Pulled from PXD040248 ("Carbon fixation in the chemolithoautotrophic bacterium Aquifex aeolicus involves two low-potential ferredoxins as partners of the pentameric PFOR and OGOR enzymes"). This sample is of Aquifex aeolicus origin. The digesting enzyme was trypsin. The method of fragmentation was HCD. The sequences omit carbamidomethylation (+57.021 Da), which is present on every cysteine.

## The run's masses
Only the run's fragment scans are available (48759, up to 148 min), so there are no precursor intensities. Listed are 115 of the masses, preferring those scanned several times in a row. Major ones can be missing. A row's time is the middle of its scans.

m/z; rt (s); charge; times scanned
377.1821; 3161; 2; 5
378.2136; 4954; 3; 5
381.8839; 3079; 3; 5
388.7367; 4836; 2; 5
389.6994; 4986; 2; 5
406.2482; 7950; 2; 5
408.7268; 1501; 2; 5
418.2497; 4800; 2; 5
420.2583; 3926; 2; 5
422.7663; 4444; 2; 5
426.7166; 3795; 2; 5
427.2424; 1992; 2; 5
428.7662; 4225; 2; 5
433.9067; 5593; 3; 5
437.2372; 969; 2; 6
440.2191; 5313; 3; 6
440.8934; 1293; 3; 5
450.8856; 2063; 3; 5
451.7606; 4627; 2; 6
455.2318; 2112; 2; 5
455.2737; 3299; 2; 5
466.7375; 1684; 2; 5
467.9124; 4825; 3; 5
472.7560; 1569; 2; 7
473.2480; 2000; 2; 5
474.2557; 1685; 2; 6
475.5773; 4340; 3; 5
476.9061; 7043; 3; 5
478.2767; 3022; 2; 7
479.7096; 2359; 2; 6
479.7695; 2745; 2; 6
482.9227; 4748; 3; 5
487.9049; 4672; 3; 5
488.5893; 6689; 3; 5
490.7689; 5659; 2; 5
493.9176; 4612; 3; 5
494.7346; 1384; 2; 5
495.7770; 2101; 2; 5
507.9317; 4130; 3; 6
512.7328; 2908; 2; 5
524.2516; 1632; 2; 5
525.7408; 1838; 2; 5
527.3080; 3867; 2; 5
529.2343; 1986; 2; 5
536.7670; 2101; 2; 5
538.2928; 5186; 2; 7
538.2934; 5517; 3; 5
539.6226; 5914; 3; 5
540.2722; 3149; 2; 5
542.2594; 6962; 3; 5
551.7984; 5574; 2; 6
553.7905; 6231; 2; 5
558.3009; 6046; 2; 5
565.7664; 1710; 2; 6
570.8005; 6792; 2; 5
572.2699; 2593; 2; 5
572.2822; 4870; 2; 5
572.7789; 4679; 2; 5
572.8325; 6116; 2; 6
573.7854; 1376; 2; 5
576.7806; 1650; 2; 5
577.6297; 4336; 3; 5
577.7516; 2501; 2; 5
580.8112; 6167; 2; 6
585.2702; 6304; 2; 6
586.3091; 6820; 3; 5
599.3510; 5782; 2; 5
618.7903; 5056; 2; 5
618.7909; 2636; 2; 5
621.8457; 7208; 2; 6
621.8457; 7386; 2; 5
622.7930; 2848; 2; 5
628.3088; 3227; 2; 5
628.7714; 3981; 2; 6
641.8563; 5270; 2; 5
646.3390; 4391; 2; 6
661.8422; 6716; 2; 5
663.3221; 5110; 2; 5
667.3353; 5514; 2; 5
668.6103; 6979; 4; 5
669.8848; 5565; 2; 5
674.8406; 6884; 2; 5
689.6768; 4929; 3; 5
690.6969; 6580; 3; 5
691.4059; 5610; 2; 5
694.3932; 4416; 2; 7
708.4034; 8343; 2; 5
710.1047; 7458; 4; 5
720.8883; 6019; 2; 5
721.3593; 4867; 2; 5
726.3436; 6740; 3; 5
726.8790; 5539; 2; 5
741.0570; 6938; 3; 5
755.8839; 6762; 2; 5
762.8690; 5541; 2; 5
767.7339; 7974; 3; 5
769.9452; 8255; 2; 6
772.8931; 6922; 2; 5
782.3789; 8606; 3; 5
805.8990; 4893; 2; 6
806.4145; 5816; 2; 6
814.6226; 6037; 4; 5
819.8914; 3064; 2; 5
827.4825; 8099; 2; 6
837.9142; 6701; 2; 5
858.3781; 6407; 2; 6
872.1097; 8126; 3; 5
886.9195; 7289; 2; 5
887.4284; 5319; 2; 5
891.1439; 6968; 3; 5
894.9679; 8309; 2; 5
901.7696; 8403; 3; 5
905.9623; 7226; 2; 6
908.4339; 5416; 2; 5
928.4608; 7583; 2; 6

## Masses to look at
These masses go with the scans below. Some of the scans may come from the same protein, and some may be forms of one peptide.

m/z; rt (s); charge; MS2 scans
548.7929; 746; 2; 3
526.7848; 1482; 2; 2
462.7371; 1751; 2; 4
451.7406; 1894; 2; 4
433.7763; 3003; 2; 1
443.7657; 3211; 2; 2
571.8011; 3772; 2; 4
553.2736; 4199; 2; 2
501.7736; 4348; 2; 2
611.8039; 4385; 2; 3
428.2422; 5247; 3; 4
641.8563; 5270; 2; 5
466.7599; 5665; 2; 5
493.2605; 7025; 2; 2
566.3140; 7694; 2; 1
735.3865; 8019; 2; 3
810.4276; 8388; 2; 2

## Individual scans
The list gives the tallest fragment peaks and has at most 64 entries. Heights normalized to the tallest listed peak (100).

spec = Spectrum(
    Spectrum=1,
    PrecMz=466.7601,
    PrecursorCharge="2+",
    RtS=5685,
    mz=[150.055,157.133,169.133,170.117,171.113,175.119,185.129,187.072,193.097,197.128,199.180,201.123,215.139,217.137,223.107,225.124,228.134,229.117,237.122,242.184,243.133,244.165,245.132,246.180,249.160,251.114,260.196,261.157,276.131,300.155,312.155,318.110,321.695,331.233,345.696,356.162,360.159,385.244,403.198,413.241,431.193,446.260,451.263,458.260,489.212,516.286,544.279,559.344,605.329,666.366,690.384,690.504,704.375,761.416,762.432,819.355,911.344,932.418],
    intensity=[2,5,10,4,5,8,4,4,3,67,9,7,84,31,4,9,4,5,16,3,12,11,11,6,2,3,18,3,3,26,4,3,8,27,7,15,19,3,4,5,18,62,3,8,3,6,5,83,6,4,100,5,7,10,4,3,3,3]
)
Best hit: EIMLDALK
Conf.: near certain
Protein: Polyribonucleotide nucleotidyltransferase (pnp, O66593)
Matched peaks:
y2 260.20
y3 331.23
y4 446.26
y5 559.34
y6 690.38
y6(2+) 345.70
b2 243.13
y2-H2O 242.18
b2-H2O 225.12
b3-H2O 356.16
a2 215.14
int(AL-CO) 157.13
int(AL) 185.13
int(DA) 187.07
int(LD-CO) 201.12
int(IM-CO) 217.14
int(LD) 229.12
int(IM) 245.13
int(LDA) 300.16
int(MLD) 360.16
int(LDAL) 413.24
int(MLDA) 431.19

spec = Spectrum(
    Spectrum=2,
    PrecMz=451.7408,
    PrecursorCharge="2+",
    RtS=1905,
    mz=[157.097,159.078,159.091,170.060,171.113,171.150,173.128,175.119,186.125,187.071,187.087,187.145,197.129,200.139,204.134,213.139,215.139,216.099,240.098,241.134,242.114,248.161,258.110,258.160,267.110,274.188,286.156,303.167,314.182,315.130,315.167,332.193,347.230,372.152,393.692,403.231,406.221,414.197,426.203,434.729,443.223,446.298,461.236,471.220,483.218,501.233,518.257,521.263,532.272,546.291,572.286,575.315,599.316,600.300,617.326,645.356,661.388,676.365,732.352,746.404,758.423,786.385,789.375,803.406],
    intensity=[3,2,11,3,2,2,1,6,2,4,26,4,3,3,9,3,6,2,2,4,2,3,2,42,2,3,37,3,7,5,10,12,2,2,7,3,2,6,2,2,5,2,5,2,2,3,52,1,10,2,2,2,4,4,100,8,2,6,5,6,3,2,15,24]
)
Best hit: VWVGEQGK
Conf.: near certain
Protein: Polyribonucleotide nucleotidyltransferase (pnp, O66593)
Matched peaks:
y2 204.13
y3 332.19
y4 461.24
y5 518.26
y6 617.33
y7 803.41
b2 286.16
y2-H2O 186.13
y3-H2O 314.18
y3-NH3 315.17
y5-NH3 501.23
y6-H2O 599.32
y6-NH3 600.30
y7-NH3 786.39
y7-NH3(2+) 393.69
a2 258.16
p-NH3(2+) 443.22
int(VG) 157.10
int(GE-CO) 159.08
int(GE) 187.07
int(EQ-H2O) 240.10
int(EQ) 258.11
int(GEQ) 315.13
int(GEQG) 372.15
int(VGEQ) 414.20
imm. W 159.09

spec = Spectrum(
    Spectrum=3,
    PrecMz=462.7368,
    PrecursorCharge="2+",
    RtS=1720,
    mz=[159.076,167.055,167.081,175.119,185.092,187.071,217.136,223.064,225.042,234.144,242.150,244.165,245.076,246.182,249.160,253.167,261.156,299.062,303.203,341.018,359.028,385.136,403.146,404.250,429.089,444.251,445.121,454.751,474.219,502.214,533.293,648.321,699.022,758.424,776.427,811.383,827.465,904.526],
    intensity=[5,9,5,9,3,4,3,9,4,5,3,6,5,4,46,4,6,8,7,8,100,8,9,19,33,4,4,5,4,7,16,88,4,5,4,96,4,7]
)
Best hit: IYDETGVK
Conf.: near certain
Protein: Polyribonucleotide nucleotidyltransferase (pnp, O66593)
Matched peaks:
y2 246.18
y3 303.20
y4 404.25
y5 533.29
y6 648.32
y7 811.38
a2 249.16
int(TG) 159.08
int(DE) 245.08
int(DETG) 403.15

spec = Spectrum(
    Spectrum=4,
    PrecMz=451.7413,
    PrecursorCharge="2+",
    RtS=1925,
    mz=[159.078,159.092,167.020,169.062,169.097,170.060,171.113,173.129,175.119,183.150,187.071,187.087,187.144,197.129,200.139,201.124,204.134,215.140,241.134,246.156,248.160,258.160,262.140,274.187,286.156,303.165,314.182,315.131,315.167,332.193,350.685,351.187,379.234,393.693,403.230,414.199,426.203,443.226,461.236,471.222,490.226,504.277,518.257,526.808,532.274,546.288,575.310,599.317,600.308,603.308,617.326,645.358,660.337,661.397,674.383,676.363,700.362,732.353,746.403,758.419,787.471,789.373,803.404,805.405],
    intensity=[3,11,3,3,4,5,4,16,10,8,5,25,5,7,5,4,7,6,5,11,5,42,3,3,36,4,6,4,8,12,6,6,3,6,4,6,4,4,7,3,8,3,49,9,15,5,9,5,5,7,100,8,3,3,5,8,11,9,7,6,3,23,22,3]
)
The same precursor as scan 2 and at about the same time. Recurring here: scan 2's b2, y2, y3, y4, y5, y6 and y7.
Best hit: VWVGEQGK
Conf.: near certain
Protein: Polyribonucleotide nucleotidyltransferase (pnp, O66593)
Matched peaks:
y2 204.13
y3 332.19
y4 461.24
y5 518.26
y6 617.33
y7 803.40
b2 286.16
y3-H2O 314.18
y3-NH3 315.17
y6-H2O 599.32
y7-NH3(2+) 393.69
a2 258.16
p-NH3(2+) 443.23
int(GE-CO) 159.08
int(GE-H2O) 169.06
int(GE) 187.07
int(GEQ) 315.13
int(VGEQ) 414.20
imm. W 159.09

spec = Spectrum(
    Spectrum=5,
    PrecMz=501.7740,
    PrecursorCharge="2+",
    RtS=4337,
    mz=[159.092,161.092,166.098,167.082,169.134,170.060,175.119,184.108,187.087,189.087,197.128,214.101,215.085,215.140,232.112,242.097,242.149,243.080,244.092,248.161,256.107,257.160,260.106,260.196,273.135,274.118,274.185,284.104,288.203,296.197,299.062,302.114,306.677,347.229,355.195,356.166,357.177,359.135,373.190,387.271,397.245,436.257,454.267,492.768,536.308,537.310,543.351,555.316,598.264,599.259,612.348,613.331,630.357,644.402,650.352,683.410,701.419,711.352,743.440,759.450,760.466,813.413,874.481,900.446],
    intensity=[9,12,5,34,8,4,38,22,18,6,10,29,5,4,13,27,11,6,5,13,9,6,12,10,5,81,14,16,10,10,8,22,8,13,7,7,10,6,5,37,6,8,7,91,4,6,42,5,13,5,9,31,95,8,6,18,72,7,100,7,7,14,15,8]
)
Best hit: QMIQDIVR
Conf.: near certain
Protein: Polyribonucleotide nucleotidyltransferase (pnp, O66593)
Matched peaks:
y1 175.12
y2 274.19
y3 387.27
y5 630.36
y6 743.44
y7 874.48
b2 260.11
b3 373.19
y2-NH3 257.16
y5-H2O 612.35
y5-NH3 613.33
y5-H2O(2+) 306.68
b2-H2O 242.10
b2-NH3 243.08
b3-NH3 356.17
b5-H2O 598.26
b6-H2O 711.35
a2 232.11
p-H2O(2+) 492.77
int(IQ) 242.15
int(QD) 244.09
int(IQD) 357.18
Further peaks fit a co-eluting peptide: TSYNFELK (2+), giving b2 189.09, y2 260.20, y4 536.31, y5 650.35, y6 813.41, y7 900.45

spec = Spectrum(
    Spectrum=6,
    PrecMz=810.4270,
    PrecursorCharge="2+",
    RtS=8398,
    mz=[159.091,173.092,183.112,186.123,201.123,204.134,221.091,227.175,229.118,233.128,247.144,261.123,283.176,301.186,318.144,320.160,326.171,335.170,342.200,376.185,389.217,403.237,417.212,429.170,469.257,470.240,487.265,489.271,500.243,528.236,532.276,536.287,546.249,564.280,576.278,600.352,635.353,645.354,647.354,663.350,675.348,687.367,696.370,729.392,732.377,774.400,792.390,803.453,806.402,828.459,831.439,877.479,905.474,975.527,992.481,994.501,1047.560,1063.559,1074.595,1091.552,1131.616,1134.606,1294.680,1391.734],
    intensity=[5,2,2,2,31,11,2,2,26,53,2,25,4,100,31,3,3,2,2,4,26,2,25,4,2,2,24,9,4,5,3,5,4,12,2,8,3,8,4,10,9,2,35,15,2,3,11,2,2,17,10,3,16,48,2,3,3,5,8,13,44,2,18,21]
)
Best hit: VEPYGVFVELWPGK
Conf.: near certain
Protein: Polyribonucleotide nucleotidyltransferase (pnp, O66593)
Matched peaks:
y2 204.13
y3 301.19
y4 487.27
y5 600.35
y6 729.39
y7 828.46
y8 975.53
y9 1074.60
y10 1131.62
y11 1294.68
y12 1391.73
y12(2+) 696.37
b2 229.12
b3 326.17
b5 546.25
b7 792.39
y2-H2O 186.12
y3-H2O 283.18
y4-H2O 469.26
y4-NH3 470.24
y12-H2O(2+) 687.37
a2 201.12
int(YG) 221.09
int(PY-CO) 233.13
int(VF) 247.14
int(PY) 261.12
int(PYG) 318.14
int(YGV) 320.16
int(VEL) 342.20
int(FVE) 376.19
int(PYGV) 417.21
int(FVEL) 489.27
int(PYGVF) 564.28
int(PYGVFV) 663.35
imm. W 159.09

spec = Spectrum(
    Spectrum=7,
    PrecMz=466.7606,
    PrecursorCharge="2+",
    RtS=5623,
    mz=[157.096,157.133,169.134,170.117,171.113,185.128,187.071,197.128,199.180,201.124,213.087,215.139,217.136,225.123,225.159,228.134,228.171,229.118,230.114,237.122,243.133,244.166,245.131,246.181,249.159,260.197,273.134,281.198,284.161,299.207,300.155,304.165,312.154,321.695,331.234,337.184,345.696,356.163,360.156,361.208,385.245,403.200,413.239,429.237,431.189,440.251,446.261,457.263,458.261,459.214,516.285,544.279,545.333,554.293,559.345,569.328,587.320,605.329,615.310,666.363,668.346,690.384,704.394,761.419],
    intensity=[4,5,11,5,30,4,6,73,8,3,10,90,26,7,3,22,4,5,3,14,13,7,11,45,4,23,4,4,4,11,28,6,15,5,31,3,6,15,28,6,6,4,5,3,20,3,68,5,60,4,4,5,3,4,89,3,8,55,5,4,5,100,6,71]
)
The same precursor as scan 1. The peaks in common include that scan's b2, y2, y3, y4, y5, y6 and y6(2+).
Best hit: EIMLDALK
Conf.: near certain
Protein: Polyribonucleotide nucleotidyltransferase (pnp, O66593)
Matched peaks:
y2 260.20
y3 331.23
y4 446.26
y5 559.35
y6 690.38
y6(2+) 345.70
b2 243.13
y4-NH3 429.24
y6-NH3(2+) 337.18
b2-H2O 225.12
b3-H2O 356.16
a2 215.14
int(LDA) 300.16
int(MLD) 360.16
int(LDAL) 413.24
Further peaks fit a co-eluting peptide: GLGVFPDVK (2+), giving b2 171.11, b3 228.13, y2 246.18, y3 361.21, y4 458.26, y5 605.33, y6 704.39, y7 761.42

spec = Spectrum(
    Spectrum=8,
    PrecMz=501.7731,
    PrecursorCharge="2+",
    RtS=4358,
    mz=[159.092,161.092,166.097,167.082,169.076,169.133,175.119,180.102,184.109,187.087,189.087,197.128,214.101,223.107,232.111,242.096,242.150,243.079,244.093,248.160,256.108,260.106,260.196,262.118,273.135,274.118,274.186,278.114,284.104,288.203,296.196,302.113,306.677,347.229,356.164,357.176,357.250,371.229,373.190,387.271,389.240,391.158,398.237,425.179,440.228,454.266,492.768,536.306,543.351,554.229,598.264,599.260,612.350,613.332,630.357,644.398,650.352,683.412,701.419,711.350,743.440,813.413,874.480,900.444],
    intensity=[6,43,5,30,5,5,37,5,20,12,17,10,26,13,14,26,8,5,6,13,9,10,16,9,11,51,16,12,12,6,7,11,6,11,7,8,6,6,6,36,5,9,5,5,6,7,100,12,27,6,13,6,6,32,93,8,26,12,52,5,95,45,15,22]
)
The same precursor as scan 5 and at about the same time. Shared peaks include scan 5's b2, b3, y1, y2, y3, y5, y6 and y7.
Best hit: QMIQDIVR
Conf.: near certain
Protein: Polyribonucleotide nucleotidyltransferase (pnp, O66593)
Matched peaks:
y1 175.12
y2 274.19
y3 387.27
y5 630.36
y6 743.44
y7 874.48
b2 260.11
b3 373.19
y5-H2O 612.35
y5-NH3 613.33
y5-H2O(2+) 306.68
b2-H2O 242.10
b2-NH3 243.08
b3-NH3 356.16
b5-H2O 598.26
b6-H2O 711.35
a2 232.11
p-H2O(2+) 492.77
int(IQ) 242.15
int(QD) 244.09
int(IQD) 357.18
Further peaks fit a co-eluting peptide: TSYNFELK (2+), giving b2 189.09, y2 260.20, y3 389.24, y4 536.31, y5 650.35, y6 813.41, y7 900.44

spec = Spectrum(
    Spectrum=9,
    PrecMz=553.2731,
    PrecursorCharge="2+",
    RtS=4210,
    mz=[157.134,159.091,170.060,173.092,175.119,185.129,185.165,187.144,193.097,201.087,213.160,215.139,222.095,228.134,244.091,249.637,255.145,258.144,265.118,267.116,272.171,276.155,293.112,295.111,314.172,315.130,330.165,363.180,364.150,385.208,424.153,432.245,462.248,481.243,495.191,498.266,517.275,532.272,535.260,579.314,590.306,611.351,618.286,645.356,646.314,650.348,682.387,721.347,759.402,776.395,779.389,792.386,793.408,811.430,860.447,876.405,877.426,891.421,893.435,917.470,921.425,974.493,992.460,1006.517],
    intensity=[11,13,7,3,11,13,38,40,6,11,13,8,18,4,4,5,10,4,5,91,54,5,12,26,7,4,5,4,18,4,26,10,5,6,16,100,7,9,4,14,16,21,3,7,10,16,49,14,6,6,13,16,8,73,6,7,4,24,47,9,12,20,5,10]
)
Best hit: MYEAIPEPR
Conf.: near certain
Protein: Polyribonucleotide nucleotidyltransferase (pnp, O66593)
Matched peaks:
y1 175.12
y2 272.17
y4 498.27
y4(2+) 249.64
y5 611.35
y6 682.39
y7 811.43
y8 974.49
b2 295.11
b3 424.15
b4 495.19
y2-NH3 255.15
y4-NH3 481.24
a2 267.12
int(AI-CO) 157.13
int(EA-CO) 173.09
int(AI) 185.13
int(EA) 201.09
int(YE-CO) 265.12
int(YE) 293.11
int(EAI) 314.17
int(YEA) 364.15
Further peaks fit a co-eluting peptide: VLNEAFGVEK (2+), giving b2 213.16, y2 276.16, y4 432.25, y5 579.31, y6 650.35, y7 779.39, y8 893.44, y9 1006.52

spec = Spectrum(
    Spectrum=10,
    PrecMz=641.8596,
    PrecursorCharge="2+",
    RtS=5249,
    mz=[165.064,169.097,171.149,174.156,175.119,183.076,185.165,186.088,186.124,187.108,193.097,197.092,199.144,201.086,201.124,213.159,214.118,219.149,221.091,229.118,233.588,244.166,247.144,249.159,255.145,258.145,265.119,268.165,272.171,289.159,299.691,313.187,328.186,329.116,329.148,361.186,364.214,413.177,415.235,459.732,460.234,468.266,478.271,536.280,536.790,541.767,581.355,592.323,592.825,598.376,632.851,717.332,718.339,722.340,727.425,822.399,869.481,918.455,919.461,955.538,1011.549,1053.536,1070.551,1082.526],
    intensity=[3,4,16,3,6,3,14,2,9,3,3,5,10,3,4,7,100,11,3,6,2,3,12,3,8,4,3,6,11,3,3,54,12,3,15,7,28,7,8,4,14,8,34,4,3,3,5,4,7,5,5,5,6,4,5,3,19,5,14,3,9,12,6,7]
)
Best hit: VLDLDELGRPR
Conf.: near certain
Protein: Polyribonucleotide nucleotidyltransferase (pnp, O66593)
Matched peaks:
y1 175.12
y2 272.17
y5 598.38
y5(2+) 299.69
y6 727.43
y6(2+) 364.21
y8 955.54
y8(2+) 478.27
y9 1070.55
y10(2+) 592.32
b2 213.16
b3 328.19
b9 1011.55
y2-NH3 255.15
y4-NH3 468.27
y5-NH3 581.36
y9-NH3 1053.54
a2 185.17
p-H2O(2+) 632.85

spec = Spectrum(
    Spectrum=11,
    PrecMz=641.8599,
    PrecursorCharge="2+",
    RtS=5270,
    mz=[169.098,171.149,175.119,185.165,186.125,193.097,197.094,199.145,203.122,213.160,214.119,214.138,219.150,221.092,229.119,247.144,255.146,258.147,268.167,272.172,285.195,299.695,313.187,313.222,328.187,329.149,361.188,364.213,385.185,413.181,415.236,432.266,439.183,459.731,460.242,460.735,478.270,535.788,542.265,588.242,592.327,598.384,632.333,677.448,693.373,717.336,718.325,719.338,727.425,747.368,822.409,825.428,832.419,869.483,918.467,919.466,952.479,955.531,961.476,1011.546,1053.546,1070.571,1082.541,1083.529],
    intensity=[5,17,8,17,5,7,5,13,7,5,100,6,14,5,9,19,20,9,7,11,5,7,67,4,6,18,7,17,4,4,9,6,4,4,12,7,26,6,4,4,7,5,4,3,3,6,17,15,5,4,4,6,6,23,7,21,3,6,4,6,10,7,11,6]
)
Same precursor as scan 10 and at about the same time. The peaks in common include scan 10's y5, y5(2+), y6, y6(2+), y8, y8(2+), y9 and y10(2+).
Best hit: VLDLDELGRPR
Conf.: near certain
Protein: Polyribonucleotide nucleotidyltransferase (pnp, O66593)
Matched peaks:
y1 175.12
y2 272.17
y5 598.38
y5(2+) 299.70
y6 727.43
y6(2+) 364.21
y8 955.53
y8(2+) 478.27
y9 1070.57
y9(2+) 535.79
y10(2+) 592.33
b2 213.16
b3 328.19
b9 1011.55
y2-NH3 255.15
y7-NH3 825.43
y9-NH3 1053.55
a2 185.17

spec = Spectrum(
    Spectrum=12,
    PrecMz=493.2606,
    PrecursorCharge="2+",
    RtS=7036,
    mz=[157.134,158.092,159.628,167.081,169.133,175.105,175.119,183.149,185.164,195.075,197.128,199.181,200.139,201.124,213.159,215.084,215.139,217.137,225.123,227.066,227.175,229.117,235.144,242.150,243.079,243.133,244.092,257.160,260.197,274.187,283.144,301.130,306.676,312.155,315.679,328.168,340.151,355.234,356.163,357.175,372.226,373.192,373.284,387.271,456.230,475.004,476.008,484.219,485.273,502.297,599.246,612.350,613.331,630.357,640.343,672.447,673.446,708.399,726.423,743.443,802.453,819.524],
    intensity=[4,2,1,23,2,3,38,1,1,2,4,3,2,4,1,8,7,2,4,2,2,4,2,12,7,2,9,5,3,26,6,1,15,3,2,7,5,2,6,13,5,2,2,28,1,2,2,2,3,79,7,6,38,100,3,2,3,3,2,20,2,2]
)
Relative to scan 8, this peptide measures about 17.02 Da lighter. The peaks in common include that scan's y1, y2, y3, y5 and y6. Moved by the same mass: that scan's b2 to 243.08, b3 to 356.16.
Best hit: [-17.0265]-QMIQDIVR
Conf.: near certain
Protein: Polyribonucleotide nucleotidyltransferase (pnp, O66593)
Matched peaks:
y1 175.12
y2 274.19
y3 387.27
y4 502.30
y5 630.36
y5(2+) 315.68
y6 743.44
y6(2+) 372.23
b2 243.08
b3 356.16
b4 484.22
b5 599.25
y1-NH3 158.09
y2-NH3 257.16
y4-NH3 485.27
y5-H2O 612.35
y5-NH3 613.33
y5-H2O(2+) 306.68
y6-NH3 726.42
a2 215.08
a3 328.17
a4 456.23
int(IV-CO) 185.16
int(DI-CO) 201.12
int(IV) 213.16
int(DI) 229.12
int(IQ) 242.15
int(QD) 244.09
int(IQD) 357.18
int(MIQ) 373.19

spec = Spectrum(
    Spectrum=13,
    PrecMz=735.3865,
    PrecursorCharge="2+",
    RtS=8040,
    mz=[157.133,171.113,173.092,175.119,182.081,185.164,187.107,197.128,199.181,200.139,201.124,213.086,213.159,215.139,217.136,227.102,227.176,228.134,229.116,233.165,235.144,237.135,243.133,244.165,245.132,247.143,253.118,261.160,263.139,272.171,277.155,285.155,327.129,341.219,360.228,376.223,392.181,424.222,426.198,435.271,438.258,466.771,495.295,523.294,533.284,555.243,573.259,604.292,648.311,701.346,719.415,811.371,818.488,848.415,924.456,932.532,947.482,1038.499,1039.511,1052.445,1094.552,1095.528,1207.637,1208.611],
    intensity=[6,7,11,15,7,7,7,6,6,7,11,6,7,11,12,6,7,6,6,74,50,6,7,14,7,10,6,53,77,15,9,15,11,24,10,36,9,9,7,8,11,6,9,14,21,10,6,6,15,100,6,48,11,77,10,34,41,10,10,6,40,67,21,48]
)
Best hit: VYLFVFPGGDVEK
Conf.: near certain
Protein: Polyribonucleotide nucleotidyltransferase (pnp, O66593)
Matched peaks:
y6 604.29
y7 701.35
y8 848.42
y9 947.48
y10 1094.55
y11 1207.64
b2 263.14
b3 376.22
b4 523.29
b2-H2O 245.13
a2 235.14
a4 495.30
int(PGGD) 327.13
int(LFV) 360.23
int(YLF) 424.22
int(PGGDV) 426.20
int(PGGDVE) 555.24

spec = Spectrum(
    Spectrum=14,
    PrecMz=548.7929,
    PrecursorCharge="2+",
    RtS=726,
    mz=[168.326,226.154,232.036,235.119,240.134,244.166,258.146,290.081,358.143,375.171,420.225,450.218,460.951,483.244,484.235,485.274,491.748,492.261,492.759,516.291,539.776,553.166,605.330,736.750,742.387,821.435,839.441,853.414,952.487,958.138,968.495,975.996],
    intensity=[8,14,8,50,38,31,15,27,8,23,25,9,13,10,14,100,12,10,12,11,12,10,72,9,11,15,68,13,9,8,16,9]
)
Best hit: KEPHPYTPK
Conf.: near certain
Protein: Polyribonucleotide nucleotidyltransferase (pnp, O66593)
Matched peaks:
y2 244.17
y5 605.33
y6 742.39
y7 839.44
y7(2+) 420.23
y8 968.50
b2 258.15
b4 492.26
b7 853.41
y2-H2O 226.15
y7-H2O 821.44
b2-H2O 240.13
int(PH) 235.12

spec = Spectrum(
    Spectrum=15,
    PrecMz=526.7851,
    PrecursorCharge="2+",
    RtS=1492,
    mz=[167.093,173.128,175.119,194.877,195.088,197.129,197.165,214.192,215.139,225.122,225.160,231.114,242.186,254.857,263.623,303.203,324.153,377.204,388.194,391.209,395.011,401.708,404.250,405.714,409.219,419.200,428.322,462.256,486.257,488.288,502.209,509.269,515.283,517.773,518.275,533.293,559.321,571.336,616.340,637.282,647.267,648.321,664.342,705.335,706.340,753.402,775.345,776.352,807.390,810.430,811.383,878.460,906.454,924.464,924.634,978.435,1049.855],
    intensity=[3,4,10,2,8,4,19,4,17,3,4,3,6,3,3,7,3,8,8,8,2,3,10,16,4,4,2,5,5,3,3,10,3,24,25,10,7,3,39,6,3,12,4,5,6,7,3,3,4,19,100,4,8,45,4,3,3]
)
Compared with scan 3, the neutral mass is about 128.10 Da heavier. Shared peaks include that scan's y3, y4, y5, y6 and y7.
Best hit: KIYDETGVK
Conf.: near certain
Protein: Polyribonucleotide nucleotidyltransferase (pnp, O66593)
Matched peaks:
y3 303.20
y4 404.25
y5 533.29
y6 648.32
y7 811.38
y8 924.46
b2 242.19
b7 807.39
b8 906.45
y5-H2O 515.28
b2-NH3 225.16
a2 214.19
a8 878.46
p-NH3(2+) 518.28

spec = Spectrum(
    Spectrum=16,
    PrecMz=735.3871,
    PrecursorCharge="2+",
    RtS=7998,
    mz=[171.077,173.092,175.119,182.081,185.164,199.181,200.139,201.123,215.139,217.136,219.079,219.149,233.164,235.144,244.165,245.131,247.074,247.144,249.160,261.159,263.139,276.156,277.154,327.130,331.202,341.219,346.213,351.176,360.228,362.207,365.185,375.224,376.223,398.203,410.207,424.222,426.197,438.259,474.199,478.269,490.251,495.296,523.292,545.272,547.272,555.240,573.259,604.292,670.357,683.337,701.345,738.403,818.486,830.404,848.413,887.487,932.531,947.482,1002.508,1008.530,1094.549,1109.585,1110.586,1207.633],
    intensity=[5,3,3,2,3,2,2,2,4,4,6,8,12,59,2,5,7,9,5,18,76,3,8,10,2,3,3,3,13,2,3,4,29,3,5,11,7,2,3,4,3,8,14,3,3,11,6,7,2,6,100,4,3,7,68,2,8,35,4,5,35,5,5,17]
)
The same precursor as scan 13. Shared peaks include that scan's b3, b4, y6, y7, y8, y9, y10 and y11.
Best hit: VYLFVFPGGDVEK
Conf.: near certain
Protein: Polyribonucleotide nucleotidyltransferase (pnp, O66593)
Matched peaks:
y2 276.16
y3 375.22
y4 490.25
y5 547.27
y6 604.29
y7 701.35
y7(2+) 351.18
y8 848.41
y9 947.48
y10 1094.55
y11 1207.63
b2 263.14
b3 376.22
b4 523.29
y7-H2O 683.34
y8-H2O 830.40
b2-H2O 245.13
a2 235.14
a4 495.30
int(FV-CO) 219.15
int(LF-CO) 233.16
int(FV) 247.14
int(YL-CO) 249.16
int(LF) 261.16
int(YL) 277.15
int(PGGD) 327.13
int(LFV) 360.23
int(YLF) 424.22
int(PGGDV) 426.20
int(PGGDVE) 555.24

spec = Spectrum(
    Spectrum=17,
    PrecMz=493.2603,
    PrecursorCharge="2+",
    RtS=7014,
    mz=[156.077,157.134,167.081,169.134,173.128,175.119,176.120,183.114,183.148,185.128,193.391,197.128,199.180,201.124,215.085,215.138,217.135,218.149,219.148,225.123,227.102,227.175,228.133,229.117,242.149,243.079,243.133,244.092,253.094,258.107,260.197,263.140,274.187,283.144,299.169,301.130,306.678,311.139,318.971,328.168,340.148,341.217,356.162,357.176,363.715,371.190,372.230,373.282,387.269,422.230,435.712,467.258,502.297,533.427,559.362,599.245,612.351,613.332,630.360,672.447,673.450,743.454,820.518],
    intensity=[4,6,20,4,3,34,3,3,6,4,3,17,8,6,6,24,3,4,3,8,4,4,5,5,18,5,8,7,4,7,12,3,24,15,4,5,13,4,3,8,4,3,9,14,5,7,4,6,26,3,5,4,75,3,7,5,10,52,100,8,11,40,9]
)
Same precursor as scan 12 and at about the same time. Recurring here: scan 12's b5, y1, y2, y3, y4, y5, y6 and y6(2+).
Best hit: [-17.0265]-QMIQDIVR
Conf.: near certain
Protein: Polyribonucleotide nucleotidyltransferase (pnp, O66593)
Matched peaks:
y1 175.12
y2 274.19
y3 387.27
y4 502.30
y5 630.36
y6 743.45
y6(2+) 372.23
b2 243.08
b3 356.16
b5 599.25
y5-H2O 612.35
y5-NH3 613.33
y5-H2O(2+) 306.68
y6-NH3(2+) 363.72
a2 215.09
a3 328.17
int(DI-CO) 201.12
int(DI) 229.12
int(IQ) 242.15
int(QD) 244.09
int(IQD) 357.18

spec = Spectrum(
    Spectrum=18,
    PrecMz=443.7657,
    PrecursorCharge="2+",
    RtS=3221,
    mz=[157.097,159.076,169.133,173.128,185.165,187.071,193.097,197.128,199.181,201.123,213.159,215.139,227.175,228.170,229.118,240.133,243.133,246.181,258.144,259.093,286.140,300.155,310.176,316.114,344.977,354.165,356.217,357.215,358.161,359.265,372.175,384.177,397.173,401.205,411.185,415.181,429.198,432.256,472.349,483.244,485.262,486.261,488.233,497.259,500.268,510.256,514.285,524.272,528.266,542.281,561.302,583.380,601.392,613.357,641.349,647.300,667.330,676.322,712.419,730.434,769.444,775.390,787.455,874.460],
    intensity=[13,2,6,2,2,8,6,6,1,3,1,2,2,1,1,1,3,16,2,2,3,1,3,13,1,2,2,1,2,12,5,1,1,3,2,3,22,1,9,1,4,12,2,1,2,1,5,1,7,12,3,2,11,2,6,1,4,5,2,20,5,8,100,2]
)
Best hit: VGEEIIVK
Conf.: near certain
Protein: Polyribonucleotide nucleotidyltransferase (pnp, O66593)
Matched peaks:
y2 246.18
y3 359.27
y4 472.35
y5 601.39
y6 730.43
y7 787.46
b2 157.10
b3 286.14
b4 415.18
b5 528.27
b6 641.35
y2-H2O 228.17
y5-H2O 583.38
y6-H2O 712.42
y7-H2O 769.44
b4-H2O 397.17
b5-H2O 510.26
a3 258.14
a5 500.27
a6 613.36
int(GE-CO) 159.08
int(IV-CO) 185.17
int(GE) 187.07
int(II-CO) 199.18
int(IV) 213.16
int(EI-CO) 215.14
int(II) 227.18
int(EI) 243.13
int(EE) 259.09
int(GEE) 316.11
int(EEI-H2O) 354.17
int(EII) 356.22
int(EEI) 372.18
int(GEEI) 429.20
int(EEII) 485.26

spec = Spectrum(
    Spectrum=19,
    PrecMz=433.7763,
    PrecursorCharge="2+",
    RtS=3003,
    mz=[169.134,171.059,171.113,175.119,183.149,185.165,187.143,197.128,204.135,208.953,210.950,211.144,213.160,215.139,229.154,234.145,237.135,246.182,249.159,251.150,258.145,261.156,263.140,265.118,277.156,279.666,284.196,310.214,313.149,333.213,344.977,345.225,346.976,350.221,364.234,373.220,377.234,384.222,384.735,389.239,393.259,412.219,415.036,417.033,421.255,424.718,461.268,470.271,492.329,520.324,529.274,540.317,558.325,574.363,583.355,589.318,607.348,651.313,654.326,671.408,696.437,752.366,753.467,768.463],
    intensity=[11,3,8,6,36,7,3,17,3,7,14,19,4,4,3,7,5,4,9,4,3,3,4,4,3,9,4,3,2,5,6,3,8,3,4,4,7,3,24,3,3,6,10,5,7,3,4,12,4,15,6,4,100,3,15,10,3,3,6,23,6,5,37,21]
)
Best hit: IGLLHVSK
Conf.: near certain
Protein: Polyribonucleotide nucleotidyltransferase (pnp, O66593)
Matched peaks:
y2 234.15
y3 333.21
y4 470.27
y5 583.36
y6 696.44
y7 753.47
y7(2+) 377.23
b2 171.11
b3 284.20
Further peaks fit a co-eluting peptide: VPLPTGGVK (2+), giving b2 197.13, y2 246.18, b3 310.21, y5 461.27, y6 558.33, y7 671.41, y8 768.46

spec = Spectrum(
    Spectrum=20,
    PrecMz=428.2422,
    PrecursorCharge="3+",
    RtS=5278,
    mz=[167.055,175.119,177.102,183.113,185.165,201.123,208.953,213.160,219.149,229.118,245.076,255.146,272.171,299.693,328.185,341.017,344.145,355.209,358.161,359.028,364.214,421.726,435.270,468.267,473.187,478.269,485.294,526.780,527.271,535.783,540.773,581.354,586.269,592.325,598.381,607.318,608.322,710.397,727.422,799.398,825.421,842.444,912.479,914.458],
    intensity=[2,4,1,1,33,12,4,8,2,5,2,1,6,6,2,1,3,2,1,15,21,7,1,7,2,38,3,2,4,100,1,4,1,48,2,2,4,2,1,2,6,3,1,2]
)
Same neutral mass as scan 10, at another charge and at about the same time. Recurring here: that scan's y1, y2, y5, y5(2+), y6, y6(2+), y8(2+) and y10(2+).
Best hit: VLDLDELGRPR
Conf.: near certain
Protein: Polyribonucleotide nucleotidyltransferase (pnp, O66593)
Matched peaks:
y1 175.12
y2 272.17
y4 485.29
y5 598.38
y5(2+) 299.69
y6 727.42
y6(2+) 364.21
y7 842.44
y7(2+) 421.73
y8(2+) 478.27
y9(2+) 535.78
y10(2+) 592.33
b2 213.16
b3 328.19
y2-NH3 255.15
y4-NH3 468.27
y5-NH3 581.35
y6-NH3 710.40
y6-H2O(2+) 355.21
y7-NH3 825.42
y9-H2O(2+) 526.78
y9-NH3(2+) 527.27
a2 185.17
int(LD-CO) 201.12
int(LD) 229.12
int(DE) 245.08
int(DLD) 344.15
int(LDE) 358.16
int(DLDE) 473.19

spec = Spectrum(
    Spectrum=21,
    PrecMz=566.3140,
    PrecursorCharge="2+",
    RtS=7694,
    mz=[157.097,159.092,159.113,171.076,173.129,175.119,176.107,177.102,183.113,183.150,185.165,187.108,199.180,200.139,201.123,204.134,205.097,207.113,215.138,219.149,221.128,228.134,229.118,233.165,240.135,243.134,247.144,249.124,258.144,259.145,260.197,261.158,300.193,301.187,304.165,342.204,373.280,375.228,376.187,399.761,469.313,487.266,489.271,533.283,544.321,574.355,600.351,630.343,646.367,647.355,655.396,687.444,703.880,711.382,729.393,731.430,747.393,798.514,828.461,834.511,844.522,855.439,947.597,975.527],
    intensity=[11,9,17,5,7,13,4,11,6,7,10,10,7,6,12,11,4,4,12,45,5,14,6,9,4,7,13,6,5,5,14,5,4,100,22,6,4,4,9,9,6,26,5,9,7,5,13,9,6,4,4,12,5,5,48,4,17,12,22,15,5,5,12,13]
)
Compared with scan 6, the neutral mass is about 488.23 Da lighter. Shared peaks include that scan's y2, y3, y4, y5, y6, y7 and y8. Shifted by that mass: scan 6's b7 to 304.17 (b3 here).
Best hit: GVFVELWPGK
Conf.: near certain
Protein: Polyribonucleotide nucleotidyltransferase (pnp, O66593)
Matched peaks:
y2 204.13
y3 301.19
y4 487.27
y5 600.35
y6 729.39
y7 828.46
y8 975.53
b2 157.10
b3 304.17
y2-NH3 187.11
y6-H2O 711.38
int(VEL) 342.20
int(FVE) 376.19
int(FVEL) 489.27
imm. W 159.09

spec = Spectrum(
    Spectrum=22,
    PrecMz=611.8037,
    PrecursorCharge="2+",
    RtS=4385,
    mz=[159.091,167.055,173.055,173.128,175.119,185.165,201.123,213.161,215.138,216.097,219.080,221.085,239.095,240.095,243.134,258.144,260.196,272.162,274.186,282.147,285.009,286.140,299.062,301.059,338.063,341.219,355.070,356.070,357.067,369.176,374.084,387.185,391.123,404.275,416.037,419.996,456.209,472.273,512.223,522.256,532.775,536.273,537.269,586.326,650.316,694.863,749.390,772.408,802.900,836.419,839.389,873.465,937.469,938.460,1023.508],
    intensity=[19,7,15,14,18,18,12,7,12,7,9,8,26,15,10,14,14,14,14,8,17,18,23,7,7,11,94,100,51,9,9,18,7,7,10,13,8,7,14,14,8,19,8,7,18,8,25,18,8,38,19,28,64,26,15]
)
Best hit: DGITSVQM[+15.9949]DIK
Conf.: near certain
Protein: Polyribonucleotide nucleotidyltransferase (pnp, O66593)
Matched peaks:
y2 260.20
y4 522.26
y5 650.32
y6 749.39
y7 836.42
y8 937.47
b2 173.06
b3 286.14
b4 387.19
y8-CH4SO 873.47
b4-H2O 369.18
b5-H2O 456.21
a3 258.14
int(GIT) 272.16

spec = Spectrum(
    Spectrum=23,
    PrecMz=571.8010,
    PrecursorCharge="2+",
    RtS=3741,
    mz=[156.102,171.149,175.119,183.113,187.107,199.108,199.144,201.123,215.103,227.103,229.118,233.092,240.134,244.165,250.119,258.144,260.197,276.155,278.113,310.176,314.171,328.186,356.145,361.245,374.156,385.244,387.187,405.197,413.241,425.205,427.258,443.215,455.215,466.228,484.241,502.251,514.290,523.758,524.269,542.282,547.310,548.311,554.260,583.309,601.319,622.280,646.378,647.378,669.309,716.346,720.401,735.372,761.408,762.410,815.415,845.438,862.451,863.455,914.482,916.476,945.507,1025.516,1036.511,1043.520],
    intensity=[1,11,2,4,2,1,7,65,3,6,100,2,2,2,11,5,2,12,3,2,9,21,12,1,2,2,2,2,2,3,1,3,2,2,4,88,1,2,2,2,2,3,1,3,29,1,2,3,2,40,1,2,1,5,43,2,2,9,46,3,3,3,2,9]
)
Best hit: VEVVDVPEEK
Conf.: near certain
Protein: Polyribonucleotide nucleotidyltransferase (pnp, O66593)
Matched peaks:
y2 276.16
y3 405.20
y4 502.25
y5 601.32
y6 716.35
y7 815.42
y8 914.48
y9 1043.52
b2 229.12
b3 328.19
b4 427.26
b5 542.28
y2-H2O 258.14
y3-H2O 387.19
y4-H2O 484.24
y5-H2O 583.31
y9-H2O 1025.52
b3-H2O 310.18
b5-H2O 524.27
a2 201.12
a5 514.29
int(VV-CO) 171.15
int(VD-CO) 187.11
int(PE-CO) 199.11
int(VV) 199.14
int(VD) 215.10
int(PE) 227.10
int(VVD) 314.17
int(PEE) 356.15
int(VVDV) 413.24
int(EVVD) 443.22
int(VPEE) 455.22

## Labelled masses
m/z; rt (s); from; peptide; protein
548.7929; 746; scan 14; KEPHPYTPK; pnp
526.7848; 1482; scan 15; KIYDETGVK; pnp
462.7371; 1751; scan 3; IYDETGVK; pnp
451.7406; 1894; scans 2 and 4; VWVGEQGK; pnp
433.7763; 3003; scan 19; IGLLHVSK; pnp
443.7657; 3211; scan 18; VGEEIIVK; pnp
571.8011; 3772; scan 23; VEVVDVPEEK; pnp
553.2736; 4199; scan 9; MYEAIPEPR; pnp
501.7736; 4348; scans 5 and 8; QMIQDIVR; pnp
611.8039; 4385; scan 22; DGITSVQM[+15.9949]DIK; pnp
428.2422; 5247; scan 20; VLDLDELGRPR; pnp
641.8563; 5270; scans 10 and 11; VLDLDELGRPR; pnp
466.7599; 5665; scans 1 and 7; EIMLDALK; pnp
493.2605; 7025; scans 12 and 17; [-17.0265]-QMIQDIVR; pnp
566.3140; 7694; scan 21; GVFVELWPGK; pnp
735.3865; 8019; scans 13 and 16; VYLFVFPGGDVEK; pnp
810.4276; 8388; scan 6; VEPYGVFVELWPGK; pnp

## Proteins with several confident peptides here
- Scans 1, 2, 3, 4, 5, 6, 7, 8, 9, 10, 11, 12, 13, 14, 15, 16, 17, 18, 19, 20, 21, 22 and 23: 15 peptides of Polyribonucleotide nucleotidyltransferase (pnp, O66593). These scans cover residues 501-511, 518-525, 538-565, 579-608, 611-618, 633-654 and 668-686 of its 775 residues.